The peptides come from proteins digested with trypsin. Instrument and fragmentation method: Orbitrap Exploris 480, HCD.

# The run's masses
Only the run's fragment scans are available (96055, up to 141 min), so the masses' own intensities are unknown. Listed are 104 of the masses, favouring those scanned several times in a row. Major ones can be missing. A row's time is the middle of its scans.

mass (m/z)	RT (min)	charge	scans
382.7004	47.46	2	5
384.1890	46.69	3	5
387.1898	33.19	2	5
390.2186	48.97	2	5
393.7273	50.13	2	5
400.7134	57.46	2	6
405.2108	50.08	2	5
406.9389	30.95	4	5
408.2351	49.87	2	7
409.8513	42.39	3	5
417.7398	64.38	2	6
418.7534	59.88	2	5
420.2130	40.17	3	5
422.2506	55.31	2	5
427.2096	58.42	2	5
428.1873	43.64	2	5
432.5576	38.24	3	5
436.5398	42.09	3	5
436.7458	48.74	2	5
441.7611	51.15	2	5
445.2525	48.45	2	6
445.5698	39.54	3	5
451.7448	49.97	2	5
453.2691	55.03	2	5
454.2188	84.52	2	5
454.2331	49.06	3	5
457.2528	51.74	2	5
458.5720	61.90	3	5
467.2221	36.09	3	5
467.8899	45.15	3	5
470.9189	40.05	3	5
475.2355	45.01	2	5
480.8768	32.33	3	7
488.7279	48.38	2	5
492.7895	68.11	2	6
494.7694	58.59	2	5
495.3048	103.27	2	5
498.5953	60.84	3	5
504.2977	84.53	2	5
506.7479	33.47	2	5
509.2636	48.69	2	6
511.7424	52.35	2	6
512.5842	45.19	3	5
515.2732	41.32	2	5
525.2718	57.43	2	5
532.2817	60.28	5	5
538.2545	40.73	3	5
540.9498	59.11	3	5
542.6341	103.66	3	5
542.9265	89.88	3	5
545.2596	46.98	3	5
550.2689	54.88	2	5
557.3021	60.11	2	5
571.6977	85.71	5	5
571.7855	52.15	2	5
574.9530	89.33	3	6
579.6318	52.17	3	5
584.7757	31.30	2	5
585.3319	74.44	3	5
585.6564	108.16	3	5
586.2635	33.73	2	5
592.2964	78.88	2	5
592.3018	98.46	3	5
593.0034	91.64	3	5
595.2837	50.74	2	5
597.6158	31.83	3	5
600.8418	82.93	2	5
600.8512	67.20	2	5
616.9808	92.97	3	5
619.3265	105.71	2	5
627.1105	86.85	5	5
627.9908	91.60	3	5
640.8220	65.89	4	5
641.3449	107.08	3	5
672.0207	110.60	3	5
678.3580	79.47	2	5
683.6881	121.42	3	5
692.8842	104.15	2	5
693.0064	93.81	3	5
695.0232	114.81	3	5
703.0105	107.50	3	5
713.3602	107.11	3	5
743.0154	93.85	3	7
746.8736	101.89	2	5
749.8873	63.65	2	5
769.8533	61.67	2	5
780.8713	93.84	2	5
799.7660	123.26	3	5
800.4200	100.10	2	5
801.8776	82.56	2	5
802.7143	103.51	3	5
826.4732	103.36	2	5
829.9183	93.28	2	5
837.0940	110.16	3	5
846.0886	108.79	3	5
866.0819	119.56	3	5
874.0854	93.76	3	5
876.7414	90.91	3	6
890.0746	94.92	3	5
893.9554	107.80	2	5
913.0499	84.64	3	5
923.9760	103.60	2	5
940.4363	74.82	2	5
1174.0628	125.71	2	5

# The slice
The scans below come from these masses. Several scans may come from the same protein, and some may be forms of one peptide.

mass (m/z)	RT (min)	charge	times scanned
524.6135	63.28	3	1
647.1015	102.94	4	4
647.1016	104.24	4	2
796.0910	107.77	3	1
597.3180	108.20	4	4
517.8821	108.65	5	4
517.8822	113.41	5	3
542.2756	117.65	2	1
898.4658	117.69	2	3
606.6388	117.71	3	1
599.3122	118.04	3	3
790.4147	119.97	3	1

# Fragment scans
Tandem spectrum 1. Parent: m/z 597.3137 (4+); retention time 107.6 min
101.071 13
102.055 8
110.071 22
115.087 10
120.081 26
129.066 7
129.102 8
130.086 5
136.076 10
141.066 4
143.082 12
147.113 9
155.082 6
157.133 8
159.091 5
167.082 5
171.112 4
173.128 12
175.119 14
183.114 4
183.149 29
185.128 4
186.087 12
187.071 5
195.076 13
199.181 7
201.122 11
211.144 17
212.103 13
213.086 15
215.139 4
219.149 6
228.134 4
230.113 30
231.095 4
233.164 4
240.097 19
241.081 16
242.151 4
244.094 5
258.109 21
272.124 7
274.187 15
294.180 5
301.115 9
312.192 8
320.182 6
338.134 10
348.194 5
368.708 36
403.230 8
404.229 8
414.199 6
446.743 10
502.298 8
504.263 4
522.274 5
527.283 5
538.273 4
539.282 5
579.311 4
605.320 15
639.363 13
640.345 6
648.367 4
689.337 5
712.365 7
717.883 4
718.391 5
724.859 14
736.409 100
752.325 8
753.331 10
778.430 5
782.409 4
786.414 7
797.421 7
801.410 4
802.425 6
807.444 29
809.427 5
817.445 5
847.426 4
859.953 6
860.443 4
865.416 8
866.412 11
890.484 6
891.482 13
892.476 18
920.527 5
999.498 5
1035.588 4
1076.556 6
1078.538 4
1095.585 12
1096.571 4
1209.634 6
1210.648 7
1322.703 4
Putative peptide: QEPLTVFHSALENIAPHVEVR, probable
Protein: Small ribosomal subunit protein uS7 (rpsG, Q1MIE5, Rhizobium johnstonii)
Labelled peaks:
ion	m/z
y1	175.119
y2	274.187
y3	403.230
y4	502.298
y5	639.363
y5²⁺	320.182
y6	736.409
y6²⁺	368.708
y7	807.444
y7²⁺	404.229
y8	920.527
y13²⁺	717.883
y14²⁺	786.414
y15²⁺	859.953
y17³⁺	640.345
b2	258.109
y6-H2O	718.391
b2-H2O	240.097
b2-NH3	241.081
b3-NH3	338.134
b7-H2O	797.421
b13-H2O²⁺	724.859
a1	101.071
a2	230.113
internal-AL-CO	157.133
internal-TV-CO	173.128
internal-TV-H2O	183.114
internal-PL-CO	183.149
internal-AL	185.128
internal-TV	201.122
internal-PL	211.144
internal-LT	215.139
internal-NI	228.134
internal-EN	244.094
internal-PLT-H2O	294.180
internal-PLT	312.192
internal-TVF	348.194
immonium E	102.055
immonium H	110.071
immonium F	120.081
Probably co-isolated: AAEAAIANPLLDDISM[+15.9949]R, 3+, precursor 596.30. Ions: b2 143.082, b3 272.124, b5 414.199, y4 522.274, b6 527.283, b8 712.365, y6 752.325, b11 1035.588

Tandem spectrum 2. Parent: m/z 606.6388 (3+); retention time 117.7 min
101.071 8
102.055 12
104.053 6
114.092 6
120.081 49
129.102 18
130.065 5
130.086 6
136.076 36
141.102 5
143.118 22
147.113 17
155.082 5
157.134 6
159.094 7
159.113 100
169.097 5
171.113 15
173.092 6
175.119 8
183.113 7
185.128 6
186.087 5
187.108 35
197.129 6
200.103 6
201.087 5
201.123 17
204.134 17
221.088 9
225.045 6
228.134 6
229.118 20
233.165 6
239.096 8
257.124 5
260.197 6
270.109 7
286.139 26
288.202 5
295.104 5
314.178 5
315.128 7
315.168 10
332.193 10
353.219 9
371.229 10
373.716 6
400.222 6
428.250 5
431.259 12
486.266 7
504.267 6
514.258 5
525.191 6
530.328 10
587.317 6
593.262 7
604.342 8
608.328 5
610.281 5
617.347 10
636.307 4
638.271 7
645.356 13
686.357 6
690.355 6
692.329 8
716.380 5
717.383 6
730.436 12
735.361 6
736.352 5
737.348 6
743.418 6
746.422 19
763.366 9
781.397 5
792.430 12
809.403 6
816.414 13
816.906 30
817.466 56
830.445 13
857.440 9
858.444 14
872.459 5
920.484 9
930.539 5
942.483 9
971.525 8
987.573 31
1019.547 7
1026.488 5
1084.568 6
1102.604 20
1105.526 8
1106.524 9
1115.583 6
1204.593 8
Putative peptide: SVAENIVYGAFDVVQGK with a sodium ion in place of a proton (+21.982 Da) (unlocalised), probable
Protein: Small ribosomal subunit protein uS7 (rpsG, Q1MIE5, Rhizobium johnstonii)
Labelled peaks:
ion	m/z
y1	147.113
y2	204.134
y3	332.193
y4	431.259
y5	530.328
y6	645.356
y7	792.430
y9	920.484
y15²⁺	816.414
b2	187.108
b7	735.361
b10	1026.488
y1-H2O	129.102
y1-NH3	130.086
y3-NH3	315.168
y6-H2O²⁺	314.178
b2-H2O	169.097
a2	159.113
immonium Q	101.071
immonium F	120.081
immonium Y	136.076

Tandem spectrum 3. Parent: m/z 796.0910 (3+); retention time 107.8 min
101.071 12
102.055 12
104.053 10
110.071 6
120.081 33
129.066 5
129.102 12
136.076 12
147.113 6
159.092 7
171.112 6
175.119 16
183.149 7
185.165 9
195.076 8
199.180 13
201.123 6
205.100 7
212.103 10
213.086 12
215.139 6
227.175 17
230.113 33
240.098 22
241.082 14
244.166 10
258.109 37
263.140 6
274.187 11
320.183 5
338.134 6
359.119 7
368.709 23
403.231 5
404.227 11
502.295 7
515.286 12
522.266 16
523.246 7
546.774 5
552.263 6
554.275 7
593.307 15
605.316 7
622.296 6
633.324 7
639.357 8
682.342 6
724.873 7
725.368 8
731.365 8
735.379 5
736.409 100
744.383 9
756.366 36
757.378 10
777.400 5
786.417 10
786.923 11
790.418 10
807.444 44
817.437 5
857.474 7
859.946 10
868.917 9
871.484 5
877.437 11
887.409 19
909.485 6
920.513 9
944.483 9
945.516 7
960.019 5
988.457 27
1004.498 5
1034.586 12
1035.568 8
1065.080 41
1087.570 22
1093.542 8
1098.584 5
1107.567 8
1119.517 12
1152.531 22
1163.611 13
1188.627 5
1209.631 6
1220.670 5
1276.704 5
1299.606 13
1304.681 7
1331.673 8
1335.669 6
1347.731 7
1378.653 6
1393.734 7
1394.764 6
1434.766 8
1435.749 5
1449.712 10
Same neutral mass as scan 1, at another charge and at about the same time. The peaks in common include scan 1's y5, y5²⁺, y6, y6²⁺, y7, y7²⁺, y14²⁺ and y15²⁺.
Putative peptide: QEPLTVFHSALENIAPHVEVR, secure
Protein: Small ribosomal subunit protein uS7 (rpsG, Q1MIE5, Rhizobium johnstonii)
Labelled peaks:
ion	m/z
y1	175.119
y2	274.187
y3	403.231
y4	502.295
y5	639.357
y5²⁺	320.183
y6	736.409
y6²⁺	368.709
y7	807.444
y7²⁺	404.227
y9	1034.586
y10	1163.611
y11	1276.704
y12	1347.731
y13	1434.766
y14²⁺	786.417
y15²⁺	859.946
y16²⁺	909.485
y17²⁺	960.019
y19²⁺	1065.080
b2	258.109
b14²⁺	790.418
y14-H2O²⁺	777.400
b2-H2O	240.098
b2-NH3	241.082
b3-NH3	338.134
b5-NH3	552.263
b10-NH3	1093.542
b10-H2O²⁺	546.774
b12-NH3	1335.669
b13-NH3	1449.712
b13-H2O²⁺	724.873
a1	101.071
a2	230.113
internal-TV	201.123
internal-LT	215.139
immonium E	102.055
immonium H	110.071
immonium F	120.081
b13-H2O²⁺+i	725.368
y14²⁺+i	786.923
Probably co-isolated: TMALHPTAAEEFVTMYAPSYR, 3+, precursor 796.04. Ions: y4 522.266, b5 554.275, y5 593.307, y6 756.366, y7 887.409, y8 988.457, b11 1152.531, b12 1299.606

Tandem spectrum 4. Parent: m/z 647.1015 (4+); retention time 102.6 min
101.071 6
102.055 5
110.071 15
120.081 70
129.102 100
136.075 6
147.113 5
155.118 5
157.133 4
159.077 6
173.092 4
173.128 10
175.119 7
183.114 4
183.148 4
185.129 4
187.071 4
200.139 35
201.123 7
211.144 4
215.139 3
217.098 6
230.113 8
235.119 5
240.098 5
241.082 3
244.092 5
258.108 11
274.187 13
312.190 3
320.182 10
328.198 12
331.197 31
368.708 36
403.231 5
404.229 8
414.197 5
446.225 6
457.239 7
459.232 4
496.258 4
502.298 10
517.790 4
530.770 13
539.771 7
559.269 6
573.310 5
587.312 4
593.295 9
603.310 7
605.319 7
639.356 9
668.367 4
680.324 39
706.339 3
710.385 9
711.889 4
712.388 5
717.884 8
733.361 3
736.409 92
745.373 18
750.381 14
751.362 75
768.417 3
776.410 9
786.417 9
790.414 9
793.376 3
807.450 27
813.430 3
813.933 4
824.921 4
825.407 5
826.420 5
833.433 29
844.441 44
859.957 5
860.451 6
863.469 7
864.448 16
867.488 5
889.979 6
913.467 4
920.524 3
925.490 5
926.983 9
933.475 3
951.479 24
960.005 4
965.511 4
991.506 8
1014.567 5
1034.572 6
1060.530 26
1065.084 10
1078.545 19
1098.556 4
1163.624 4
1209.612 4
Compared with scan 3, the neutral mass is about 199.13 Da heavier. The peaks in common include scan 3's y7, y7²⁺, y9, y10, y14²⁺, y15²⁺, y17²⁺ and y19²⁺. Shifted by that mass, divided by the ion's charge: scan 3's b2 to 457.239 (b4 here), b14²⁺ to 889.979 (b16²⁺ here).
Putative peptide: AKQEPLTVFHSALENIAPHVEVR, secure
Protein: Small ribosomal subunit protein uS7 (rpsG, Q1MIE5, Rhizobium johnstonii)
Labelled peaks:
ion	m/z
y1	175.119
y2	274.187
y3	403.231
y4	502.298
y5	639.356
y5²⁺	320.182
y6	736.409
y6²⁺	368.708
y7	807.450
y7²⁺	404.229
y8	920.524
y9	1034.572
y9²⁺	517.790
y10	1163.624
y13²⁺	717.884
y14²⁺	786.417
y15²⁺	859.957
y17²⁺	960.005
y19²⁺	1065.084
y19³⁺	710.385
b2	200.139
b3	328.198
b4	457.239
b7	768.417
b8	867.488
b9	1014.567
b13²⁺	711.889
b14²⁺	776.410
b15²⁺	833.433
b16²⁺	889.979
b17²⁺	925.490
y7-NH3	790.414
y10-H2O²⁺	573.310
y17-NH3²⁺	951.479
b2-NH3	183.114
b15-NH3²⁺	824.921
b18-NH3²⁺	965.511
internal-AL-CO	157.133
internal-SA	159.077
internal-TV-CO	173.128
internal-PL-CO	183.148
internal-AL	185.129
internal-TV	201.123
internal-PL	211.144
internal-LT	215.139
internal-QE-CO	230.113
internal-PH	235.119
internal-QE-H2O	240.098
internal-EN	244.092
internal-QE	258.108
internal-PLT	312.190
immonium Q	101.071
immonium E	102.055
immonium H	110.071
immonium F	120.081
b13²⁺+i	712.388
y15²⁺+i	860.451
Probably co-isolated: ATIKTDDVFSIASFDPSK, 3+, precursor 648.00. Ions: y1 147.113, b2 173.092, y3 331.197, y4 446.225, y5 593.295, y6 680.324, b7 745.373, y7 751.362, b8 844.441, y8 864.448, b9 991.506, b10 1078.545

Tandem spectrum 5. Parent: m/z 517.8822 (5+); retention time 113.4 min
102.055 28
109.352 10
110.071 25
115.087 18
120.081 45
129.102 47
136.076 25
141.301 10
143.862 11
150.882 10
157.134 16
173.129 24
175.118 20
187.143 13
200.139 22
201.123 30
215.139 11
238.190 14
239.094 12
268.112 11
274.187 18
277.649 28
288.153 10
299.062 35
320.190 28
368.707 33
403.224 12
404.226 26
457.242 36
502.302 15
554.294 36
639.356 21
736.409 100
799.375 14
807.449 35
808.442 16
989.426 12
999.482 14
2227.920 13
Same neutral mass as scan 4, at another charge, but 11 min later. Recurring here: scan 4's y2, y3, y4, y5, y6, y6²⁺, y7 and y7²⁺.
Putative peptide: AKQEPLTVFHSALENIAPHVEVR, probable
Protein: Small ribosomal subunit protein uS7 (rpsG, Q1MIE5, Rhizobium johnstonii)
Labelled peaks:
ion	m/z
y1	175.118
y2	274.187
y3	403.224
y4	502.302
y5	639.356
y6	736.409
y6²⁺	368.707
y7	807.449
y7²⁺	404.226
b2	200.139
b4	457.242
b5	554.294
b5²⁺	277.649
internal-TV-CO	173.129
internal-LT-CO	187.143
internal-TV	201.123
internal-LT	215.139
immonium E	102.055
immonium H	110.071
immonium F	120.081

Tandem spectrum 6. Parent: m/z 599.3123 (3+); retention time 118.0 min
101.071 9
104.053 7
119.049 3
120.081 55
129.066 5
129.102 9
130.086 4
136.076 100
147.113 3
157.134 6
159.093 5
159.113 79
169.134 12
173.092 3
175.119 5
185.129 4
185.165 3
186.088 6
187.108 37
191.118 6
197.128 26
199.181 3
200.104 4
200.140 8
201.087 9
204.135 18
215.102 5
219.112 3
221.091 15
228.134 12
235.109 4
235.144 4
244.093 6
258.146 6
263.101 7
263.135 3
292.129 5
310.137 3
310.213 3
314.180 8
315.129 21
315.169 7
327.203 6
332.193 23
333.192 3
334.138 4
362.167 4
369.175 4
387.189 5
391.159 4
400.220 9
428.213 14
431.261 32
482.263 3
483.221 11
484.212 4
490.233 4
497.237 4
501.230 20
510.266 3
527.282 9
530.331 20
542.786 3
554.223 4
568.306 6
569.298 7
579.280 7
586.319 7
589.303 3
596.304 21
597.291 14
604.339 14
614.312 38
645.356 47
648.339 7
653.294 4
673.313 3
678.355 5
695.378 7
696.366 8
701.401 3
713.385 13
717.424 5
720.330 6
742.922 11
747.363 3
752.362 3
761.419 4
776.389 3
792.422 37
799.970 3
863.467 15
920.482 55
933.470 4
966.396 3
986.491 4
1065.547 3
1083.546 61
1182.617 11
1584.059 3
Relative to scan 2, the neutral mass is about 21.98 Da lighter. The peaks in common include scan 2's y1, y2, y3, y4, y5, y6, y7 and y9. Moved by the same mass: that scan's b7 to 713.385.
Putative peptide: SVAENIVYGAFDVVQGK, secure
Protein: Small ribosomal subunit protein uS7 (rpsG, Q1MIE5, Rhizobium johnstonii)
Labelled peaks:
ion	m/z
y1	147.113
y2	204.135
y3	332.193
y4	431.261
y5	530.331
y6	645.356
y7	792.422
y8	863.467
y9	920.482
y10	1083.546
y11	1182.617
b2	187.108
b3	258.146
b4	387.189
b5	501.230
b6	614.312
b7	713.385
b9	933.470
y1-H2O	129.102
y1-NH3	130.086
y3-NH3	315.169
y6-H2O²⁺	314.180
y10-H2O	1065.547
b4-H2O	369.175
b5-H2O	483.221
b6-H2O	596.304
b6-NH3	597.291
b7-H2O	695.378
b10-H2O	986.491
a2	159.113
a6	586.319
internal-GA	129.066
internal-AE-CO	173.092
internal-QG	186.088
internal-AF-CO	191.118
internal-NI-CO	200.140
internal-AE	201.087
internal-DV	215.102
internal-AF	219.112
internal-YG	221.091
internal-NI	228.134
internal-FD-CO	235.109
internal-EN	244.093
internal-FD	263.101
internal-YGA	292.129
internal-AEN	315.129
internal-NIV	327.203
internal-AFD	334.138
internal-GAFD	391.159
internal-AENI	428.213
immonium Q	101.071
immonium F	120.081
immonium Y	136.076
Probably co-isolated: DADHAPLMDAIDAAMLK, 3+, precursor 599.95. Ions: y6 648.339, b7 720.330, y7 761.419, b9 966.396

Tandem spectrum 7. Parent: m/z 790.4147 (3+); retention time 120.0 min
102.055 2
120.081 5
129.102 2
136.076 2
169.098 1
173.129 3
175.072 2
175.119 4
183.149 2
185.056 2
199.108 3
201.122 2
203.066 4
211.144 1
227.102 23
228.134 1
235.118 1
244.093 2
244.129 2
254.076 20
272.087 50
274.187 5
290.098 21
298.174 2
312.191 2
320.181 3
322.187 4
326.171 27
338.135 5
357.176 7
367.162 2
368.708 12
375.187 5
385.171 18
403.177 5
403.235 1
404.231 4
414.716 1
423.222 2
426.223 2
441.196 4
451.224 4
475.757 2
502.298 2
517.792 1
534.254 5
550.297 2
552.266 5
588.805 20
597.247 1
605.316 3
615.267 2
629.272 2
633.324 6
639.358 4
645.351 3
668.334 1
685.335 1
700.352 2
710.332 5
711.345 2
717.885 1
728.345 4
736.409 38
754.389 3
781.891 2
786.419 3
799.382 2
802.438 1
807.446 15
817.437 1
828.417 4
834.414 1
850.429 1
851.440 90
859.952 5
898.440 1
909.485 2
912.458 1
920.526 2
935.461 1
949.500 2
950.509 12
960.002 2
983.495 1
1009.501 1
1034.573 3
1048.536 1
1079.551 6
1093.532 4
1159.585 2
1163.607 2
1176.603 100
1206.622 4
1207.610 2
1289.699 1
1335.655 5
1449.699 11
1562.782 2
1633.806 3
Relative to scan 1, this peptide measures about 17.00 Da lighter. The peaks in common include scan 1's y6, y6²⁺, y7, y7²⁺, y8, y13²⁺, y14²⁺ and y15²⁺.
Putative peptide: [-17.0265]-QEPLTVFHSALENIAPHVEVR, secure
Protein: Small ribosomal subunit protein uS7 (rpsG, Q1MIE5, Rhizobium johnstonii)
Labelled peaks:
ion	m/z
y1	175.119
y2	274.187
y3	403.235
y4	502.298
y5	639.358
y5²⁺	320.181
y6	736.409
y6²⁺	368.708
y7	807.446
y7²⁺	404.231
y8	920.526
y9	1034.573
y9²⁺	517.792
y10	1163.607
y13²⁺	717.885
y14²⁺	786.419
y15²⁺	859.952
y16²⁺	909.485
y17²⁺	960.002
b3	338.135
b4	451.224
b5	552.266
b8	935.461
b10	1093.532
b11	1206.622
b12	1335.655
b12²⁺	668.334
b13	1449.699
b14	1562.782
b14²⁺	781.891
b15	1633.806
b19²⁺	1048.536
y15-NH3²⁺	851.440
b5-H2O	534.254
b6-H2O	633.324
a4	423.222
internal-PLT	312.191
internal-LEN	357.176
immonium E	102.055
immonium F	120.081
Probably co-isolated: DSSLPEVPGFVEFR, 2+, precursor 789.89. Ions: b2 203.066, b3 290.098, y2 322.187, y4 550.297, b6 629.272, b7 728.345, y6 754.389, y8 950.509, y9 1079.551, y10 1176.603

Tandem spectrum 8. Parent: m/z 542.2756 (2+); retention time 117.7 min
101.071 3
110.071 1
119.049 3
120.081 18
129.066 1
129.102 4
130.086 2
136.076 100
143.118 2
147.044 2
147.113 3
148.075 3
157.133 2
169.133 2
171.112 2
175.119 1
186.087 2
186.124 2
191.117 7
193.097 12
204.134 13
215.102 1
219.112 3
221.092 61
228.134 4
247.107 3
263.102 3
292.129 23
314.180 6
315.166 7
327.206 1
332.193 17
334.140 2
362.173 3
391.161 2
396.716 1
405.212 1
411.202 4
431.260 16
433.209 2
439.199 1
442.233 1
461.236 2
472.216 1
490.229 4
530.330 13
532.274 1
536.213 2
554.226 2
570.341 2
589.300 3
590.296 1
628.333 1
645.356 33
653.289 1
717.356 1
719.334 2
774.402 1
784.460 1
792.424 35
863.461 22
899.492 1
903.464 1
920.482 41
Against scan 6, the neutral mass is about 712.38 Da lighter. The peaks in common include scan 6's y2, y3, y4, y5, y6, y7, y8 and y9. Shifted by that mass: that scan's b9 to 221.092 (b2 here).
Putative peptide: YGAFDVVQGK, secure
Protein: Small ribosomal subunit protein uS7 (rpsG, Q1MIE5, Rhizobium johnstonii)
Labelled peaks:
ion	m/z
y1	147.113
y2	204.134
y3	332.193
y4	431.260
y5	530.330
y6	645.356
y7	792.424
y7²⁺	396.716
y8	863.461
y9	920.482
b2	221.092
b3	292.129
b4	439.199
b5	554.226
b6	653.289
y1-H2O	129.102
y1-NH3	130.086
y2-H2O	186.124
y3-H2O	314.180
y3-NH3	315.166
y6-NH3	628.333
y9-NH3	903.464
b5-H2O	536.213
a2	193.097
a4	411.202
internal-GA	129.066
internal-QG	186.087
internal-AF-CO	191.117
internal-DV	215.102
internal-AF	219.112
internal-VQ	228.134
internal-FD	263.102
internal-AFD	334.140
internal-FDV	362.173
internal-GAFD	391.161
internal-AFDV	433.209
internal-FDVV	461.236
immonium Q	101.071
immonium F	120.081
immonium Y	136.076

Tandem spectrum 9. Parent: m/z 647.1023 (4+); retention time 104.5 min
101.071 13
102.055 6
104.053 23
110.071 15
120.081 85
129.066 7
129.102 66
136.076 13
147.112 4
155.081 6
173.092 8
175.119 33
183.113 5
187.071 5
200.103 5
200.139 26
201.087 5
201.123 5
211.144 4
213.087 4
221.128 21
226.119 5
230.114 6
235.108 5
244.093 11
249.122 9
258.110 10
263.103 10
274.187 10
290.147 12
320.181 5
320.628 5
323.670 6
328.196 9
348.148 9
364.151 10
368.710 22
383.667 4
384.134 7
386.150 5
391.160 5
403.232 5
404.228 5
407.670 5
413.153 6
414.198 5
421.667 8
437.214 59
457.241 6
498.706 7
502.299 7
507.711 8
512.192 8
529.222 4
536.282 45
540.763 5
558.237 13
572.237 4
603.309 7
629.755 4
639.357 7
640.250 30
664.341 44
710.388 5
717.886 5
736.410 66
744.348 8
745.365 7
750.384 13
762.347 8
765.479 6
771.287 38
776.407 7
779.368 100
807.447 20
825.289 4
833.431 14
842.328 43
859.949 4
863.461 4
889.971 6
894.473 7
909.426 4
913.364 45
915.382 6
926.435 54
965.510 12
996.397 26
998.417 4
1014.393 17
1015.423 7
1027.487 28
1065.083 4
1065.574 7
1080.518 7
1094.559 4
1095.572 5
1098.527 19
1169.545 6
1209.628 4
Same precursor as scan 4, but 2 min later. Shared peaks include scan 4's y6, y6²⁺, y7, y7²⁺, y13²⁺, y15²⁺, y19²⁺ and y19³⁺.
Putative peptide: AKQEPLTVFHSALENIAPHVEVR, secure
Protein: Small ribosomal subunit protein uS7 (rpsG, Q1MIE5, Rhizobium johnstonii)
Labelled peaks:
ion	m/z
y1	175.119
y2	274.187
y3	403.232
y4	502.299
y5	639.357
y5²⁺	320.181
y6	736.410
y6²⁺	368.710
y7	807.447
y7²⁺	404.228
y13²⁺	717.886
y15²⁺	859.949
y19²⁺	1065.083
y19³⁺	710.388
b2	200.139
b3	328.196
b4	457.241
b14²⁺	776.407
b15²⁺	833.431
b16²⁺	889.971
b2-NH3	183.113
b5-H2O	536.282
b18-NH3²⁺	965.510
immonium Q	101.071
immonium E	102.055
immonium H	110.071
immonium F	120.081
Probably co-isolated: DMHQQMAATFDQVFDR, 3+, precursor 647.29. Ions: y2 290.147, b3 384.134, y3 437.214, b4 512.192, b5 640.250, y5 664.341, b6 771.287, y6 779.368, b7 842.328, b8 913.364, y7 926.435, y8 1027.487, y9 1098.527

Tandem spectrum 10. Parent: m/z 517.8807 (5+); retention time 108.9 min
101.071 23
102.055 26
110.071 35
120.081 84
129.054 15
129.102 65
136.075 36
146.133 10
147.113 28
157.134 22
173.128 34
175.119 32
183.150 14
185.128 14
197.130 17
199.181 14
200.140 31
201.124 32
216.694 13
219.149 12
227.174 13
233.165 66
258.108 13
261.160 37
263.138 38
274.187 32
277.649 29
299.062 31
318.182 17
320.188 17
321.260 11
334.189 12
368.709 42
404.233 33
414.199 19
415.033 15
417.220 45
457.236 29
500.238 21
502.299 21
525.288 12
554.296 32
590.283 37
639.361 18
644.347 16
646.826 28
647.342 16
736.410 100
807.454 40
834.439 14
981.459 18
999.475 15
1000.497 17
The same precursor as scan 5, but 5 min earlier. Shared peaks include scan 5's y1, y2, y4, y5, y6, y6²⁺, y7 and y7²⁺.
Putative peptide: AKQEPLTVFHSALENIAPHVEVR, probable
Protein: Small ribosomal subunit protein uS7 (rpsG, Q1MIE5, Rhizobium johnstonii)
Labelled peaks:
ion	m/z
y1	175.119
y2	274.187
y4	502.299
y5	639.361
y5²⁺	320.188
y6	736.410
y6²⁺	368.709
y7	807.454
y7²⁺	404.233
b2	200.140
b4	457.236
b5	554.296
b5²⁺	277.649
b6²⁺	334.189
b12-NH3²⁺	646.826
internal-AL-CO	157.134
internal-TV-CO	173.128
internal-AL	185.128
internal-TV	201.124
internal-QE	258.108
immonium Q	101.071
immonium E	102.055
immonium H	110.071
immonium F	120.081

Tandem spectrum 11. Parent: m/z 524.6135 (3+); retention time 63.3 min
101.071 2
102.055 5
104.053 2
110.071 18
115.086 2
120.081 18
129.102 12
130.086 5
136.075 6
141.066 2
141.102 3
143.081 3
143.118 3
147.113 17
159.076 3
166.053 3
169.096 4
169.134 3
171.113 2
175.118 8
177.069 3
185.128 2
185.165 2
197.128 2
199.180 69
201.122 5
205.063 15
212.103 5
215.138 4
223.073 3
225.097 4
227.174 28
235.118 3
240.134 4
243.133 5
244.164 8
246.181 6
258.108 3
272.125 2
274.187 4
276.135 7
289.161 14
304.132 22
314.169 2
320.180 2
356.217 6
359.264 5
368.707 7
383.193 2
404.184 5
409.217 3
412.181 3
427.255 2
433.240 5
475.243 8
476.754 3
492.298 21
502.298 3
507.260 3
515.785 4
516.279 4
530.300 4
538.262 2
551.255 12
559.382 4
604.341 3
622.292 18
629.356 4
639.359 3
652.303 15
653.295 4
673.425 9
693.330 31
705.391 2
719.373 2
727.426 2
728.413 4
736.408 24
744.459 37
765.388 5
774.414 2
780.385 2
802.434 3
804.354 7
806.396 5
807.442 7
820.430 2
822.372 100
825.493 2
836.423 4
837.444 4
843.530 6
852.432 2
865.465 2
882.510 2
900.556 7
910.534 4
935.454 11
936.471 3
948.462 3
Compared with scan 1, this peptide measures about 814.41 Da lighter. The peaks in common include scan 1's y1, y2, y4, y5, y5²⁺, y6, y6²⁺ and y7.
Putative peptide: HSALENIAPHVEVR, probable
Protein: Small ribosomal subunit protein uS7 (rpsG, Q1MIE5, Rhizobium johnstonii)
Labelled peaks:
ion	m/z
y1	175.118
y2	274.187
y4	502.298
y5	639.359
y5²⁺	320.180
y6	736.408
y6²⁺	368.707
y7	807.442
b2	225.097
b4	409.217
b5	538.262
b6	652.303
b7	765.388
b7²⁺	383.193
b8	836.423
y6-NH3	719.373
immonium E	102.055
immonium H	110.071

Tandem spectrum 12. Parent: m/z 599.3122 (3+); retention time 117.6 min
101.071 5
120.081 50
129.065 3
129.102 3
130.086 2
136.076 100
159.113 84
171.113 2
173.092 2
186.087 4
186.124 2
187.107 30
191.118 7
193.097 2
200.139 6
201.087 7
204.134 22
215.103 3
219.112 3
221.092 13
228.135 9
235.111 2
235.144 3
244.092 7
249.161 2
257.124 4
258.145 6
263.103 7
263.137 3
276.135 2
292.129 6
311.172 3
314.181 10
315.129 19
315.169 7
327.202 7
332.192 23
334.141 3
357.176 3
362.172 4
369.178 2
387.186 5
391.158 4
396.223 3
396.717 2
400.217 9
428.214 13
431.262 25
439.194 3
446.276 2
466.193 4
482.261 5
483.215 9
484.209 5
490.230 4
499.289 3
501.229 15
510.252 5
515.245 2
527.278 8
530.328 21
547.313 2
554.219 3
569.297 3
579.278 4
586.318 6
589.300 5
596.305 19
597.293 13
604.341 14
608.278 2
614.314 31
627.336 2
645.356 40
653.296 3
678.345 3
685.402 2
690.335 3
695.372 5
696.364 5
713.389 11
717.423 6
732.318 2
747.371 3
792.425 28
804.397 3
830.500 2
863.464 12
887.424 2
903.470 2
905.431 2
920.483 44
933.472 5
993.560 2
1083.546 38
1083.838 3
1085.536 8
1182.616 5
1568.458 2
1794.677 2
The same precursor as scan 6 and at about the same time. Recurring here: scan 6's y4, y5, y6, y7, y8, y9, y10 and y11.
Putative peptide: SVAENIVYGAFDVVQGK, secure
Protein: Small ribosomal subunit protein uS7 (rpsG, Q1MIE5, Rhizobium johnstonii)
Labelled peaks:
ion	m/z
y2	204.134
y3	332.192
y4	431.262
y5	530.328
y6	645.356
y7	792.425
y7²⁺	396.717
y8	863.464
y9	920.483
y10	1083.546
y11	1182.616
b2	187.107
b3	258.145
b4	387.186
b5	501.229
b6	614.314
b7	713.389
b9	933.472
y1-H2O	129.102
y1-NH3	130.086
y2-H2O	186.124
y3-H2O	314.181
y3-NH3	315.169
b4-H2O	369.178
b5-H2O	483.215
b5-NH3	484.209
b6-H2O	596.305
b6-NH3	597.293
b7-H2O	695.372
a2	159.113
a6	586.318
internal-GA	129.065
internal-VA	171.113
internal-AE-CO	173.092
internal-QG	186.087
internal-AF-CO	191.118
internal-YG-CO	193.097
internal-NI-CO	200.139
internal-AE	201.087
internal-DV	215.103
internal-AF	219.112
internal-YG	221.092
internal-NI	228.135
internal-VY-CO	235.144
internal-EN	244.092
internal-FD	263.103
internal-VY	263.137
internal-GAF	276.135
internal-YGA	292.129
internal-AEN	315.129
internal-NIV	327.202
internal-AFD	334.141
internal-ENI	357.176
internal-FDV	362.172
internal-GAFD	391.158
internal-AENI	428.214
internal-YGAF	439.194
immonium Q	101.071
immonium F	120.081
immonium Y	136.076

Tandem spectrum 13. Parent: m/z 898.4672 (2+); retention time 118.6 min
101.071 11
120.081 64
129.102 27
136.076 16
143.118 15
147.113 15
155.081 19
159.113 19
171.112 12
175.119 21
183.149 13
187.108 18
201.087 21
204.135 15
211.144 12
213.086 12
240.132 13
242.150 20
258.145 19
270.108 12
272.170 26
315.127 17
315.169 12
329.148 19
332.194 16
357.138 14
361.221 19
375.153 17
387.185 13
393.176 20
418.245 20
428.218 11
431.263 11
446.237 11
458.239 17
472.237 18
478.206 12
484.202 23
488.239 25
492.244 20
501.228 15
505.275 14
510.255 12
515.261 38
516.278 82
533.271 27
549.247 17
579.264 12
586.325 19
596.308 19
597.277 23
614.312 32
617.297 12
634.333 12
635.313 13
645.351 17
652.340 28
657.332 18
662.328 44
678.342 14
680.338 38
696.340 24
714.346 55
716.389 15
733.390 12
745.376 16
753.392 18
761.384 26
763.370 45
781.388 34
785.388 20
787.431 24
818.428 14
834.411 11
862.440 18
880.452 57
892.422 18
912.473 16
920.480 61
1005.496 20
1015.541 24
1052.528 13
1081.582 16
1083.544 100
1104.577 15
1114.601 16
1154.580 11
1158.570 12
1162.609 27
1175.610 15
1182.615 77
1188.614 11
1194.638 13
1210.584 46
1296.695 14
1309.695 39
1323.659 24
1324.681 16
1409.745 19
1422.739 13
Same neutral mass as scan 6, at another charge. Shared peaks include scan 6's y1, y2, y3, y4, y6, y9, y10 and y11.
Putative peptide: SVAENIVYGAFDVVQGK, secure
Protein: Small ribosomal subunit protein uS7 (rpsG, Q1MIE5, Rhizobium johnstonii)
Labelled peaks:
ion	m/z
y1	147.113
y2	204.135
y3	332.194
y4	431.263
y6	645.351
y9	920.480
y10	1083.544
y11	1182.615
y13	1409.745
b2	187.108
b3	258.145
b4	387.185
b5	501.228
b6	614.312
y1-H2O	129.102
y3-NH3	315.169
y10-H2O²⁺	533.271
y14-NH3²⁺	761.384
b3-H2O	240.132
b5-NH3	484.202
b6-H2O	596.308
b6-NH3	597.277
a2	159.113
internal-AEN	315.127
immonium Q	101.071
immonium F	120.081
immonium Y	136.076

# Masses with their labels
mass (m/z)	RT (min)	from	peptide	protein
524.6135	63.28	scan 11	HSALENIAPHVEVR	rpsG
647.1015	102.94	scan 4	AKQEPLTVFHSALENIAPHVEVR	rpsG
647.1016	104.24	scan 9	AKQEPLTVFHSALENIAPHVEVR	rpsG
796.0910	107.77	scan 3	QEPLTVFHSALENIAPHVEVR	rpsG
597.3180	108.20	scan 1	QEPLTVFHSALENIAPHVEVR	rpsG
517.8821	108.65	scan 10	AKQEPLTVFHSALENIAPHVEVR	rpsG
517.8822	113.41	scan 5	AKQEPLTVFHSALENIAPHVEVR	rpsG
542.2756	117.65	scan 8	YGAFDVVQGK	rpsG
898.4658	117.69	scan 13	SVAENIVYGAFDVVQGK	rpsG
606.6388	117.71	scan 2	SVAENIVYGAFDVVQGK with a sodium ion in place of a proton (+21.982 Da) (unlocalised)	rpsG
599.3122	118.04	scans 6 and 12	SVAENIVYGAFDVVQGK	rpsG
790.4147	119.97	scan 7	[-17.0265]-QEPLTVFHSALENIAPHVEVR	rpsG

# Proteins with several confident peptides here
- Scans 1, 2, 3, 4, 5, 6, 7, 8, 9, 10, 11, 12 and 13: 5 peptides of Small ribosomal subunit protein uS7 (rpsG, Q1MIE5, Rhizobium johnstonii). These scans cover residues 37-76 of its 156 residues.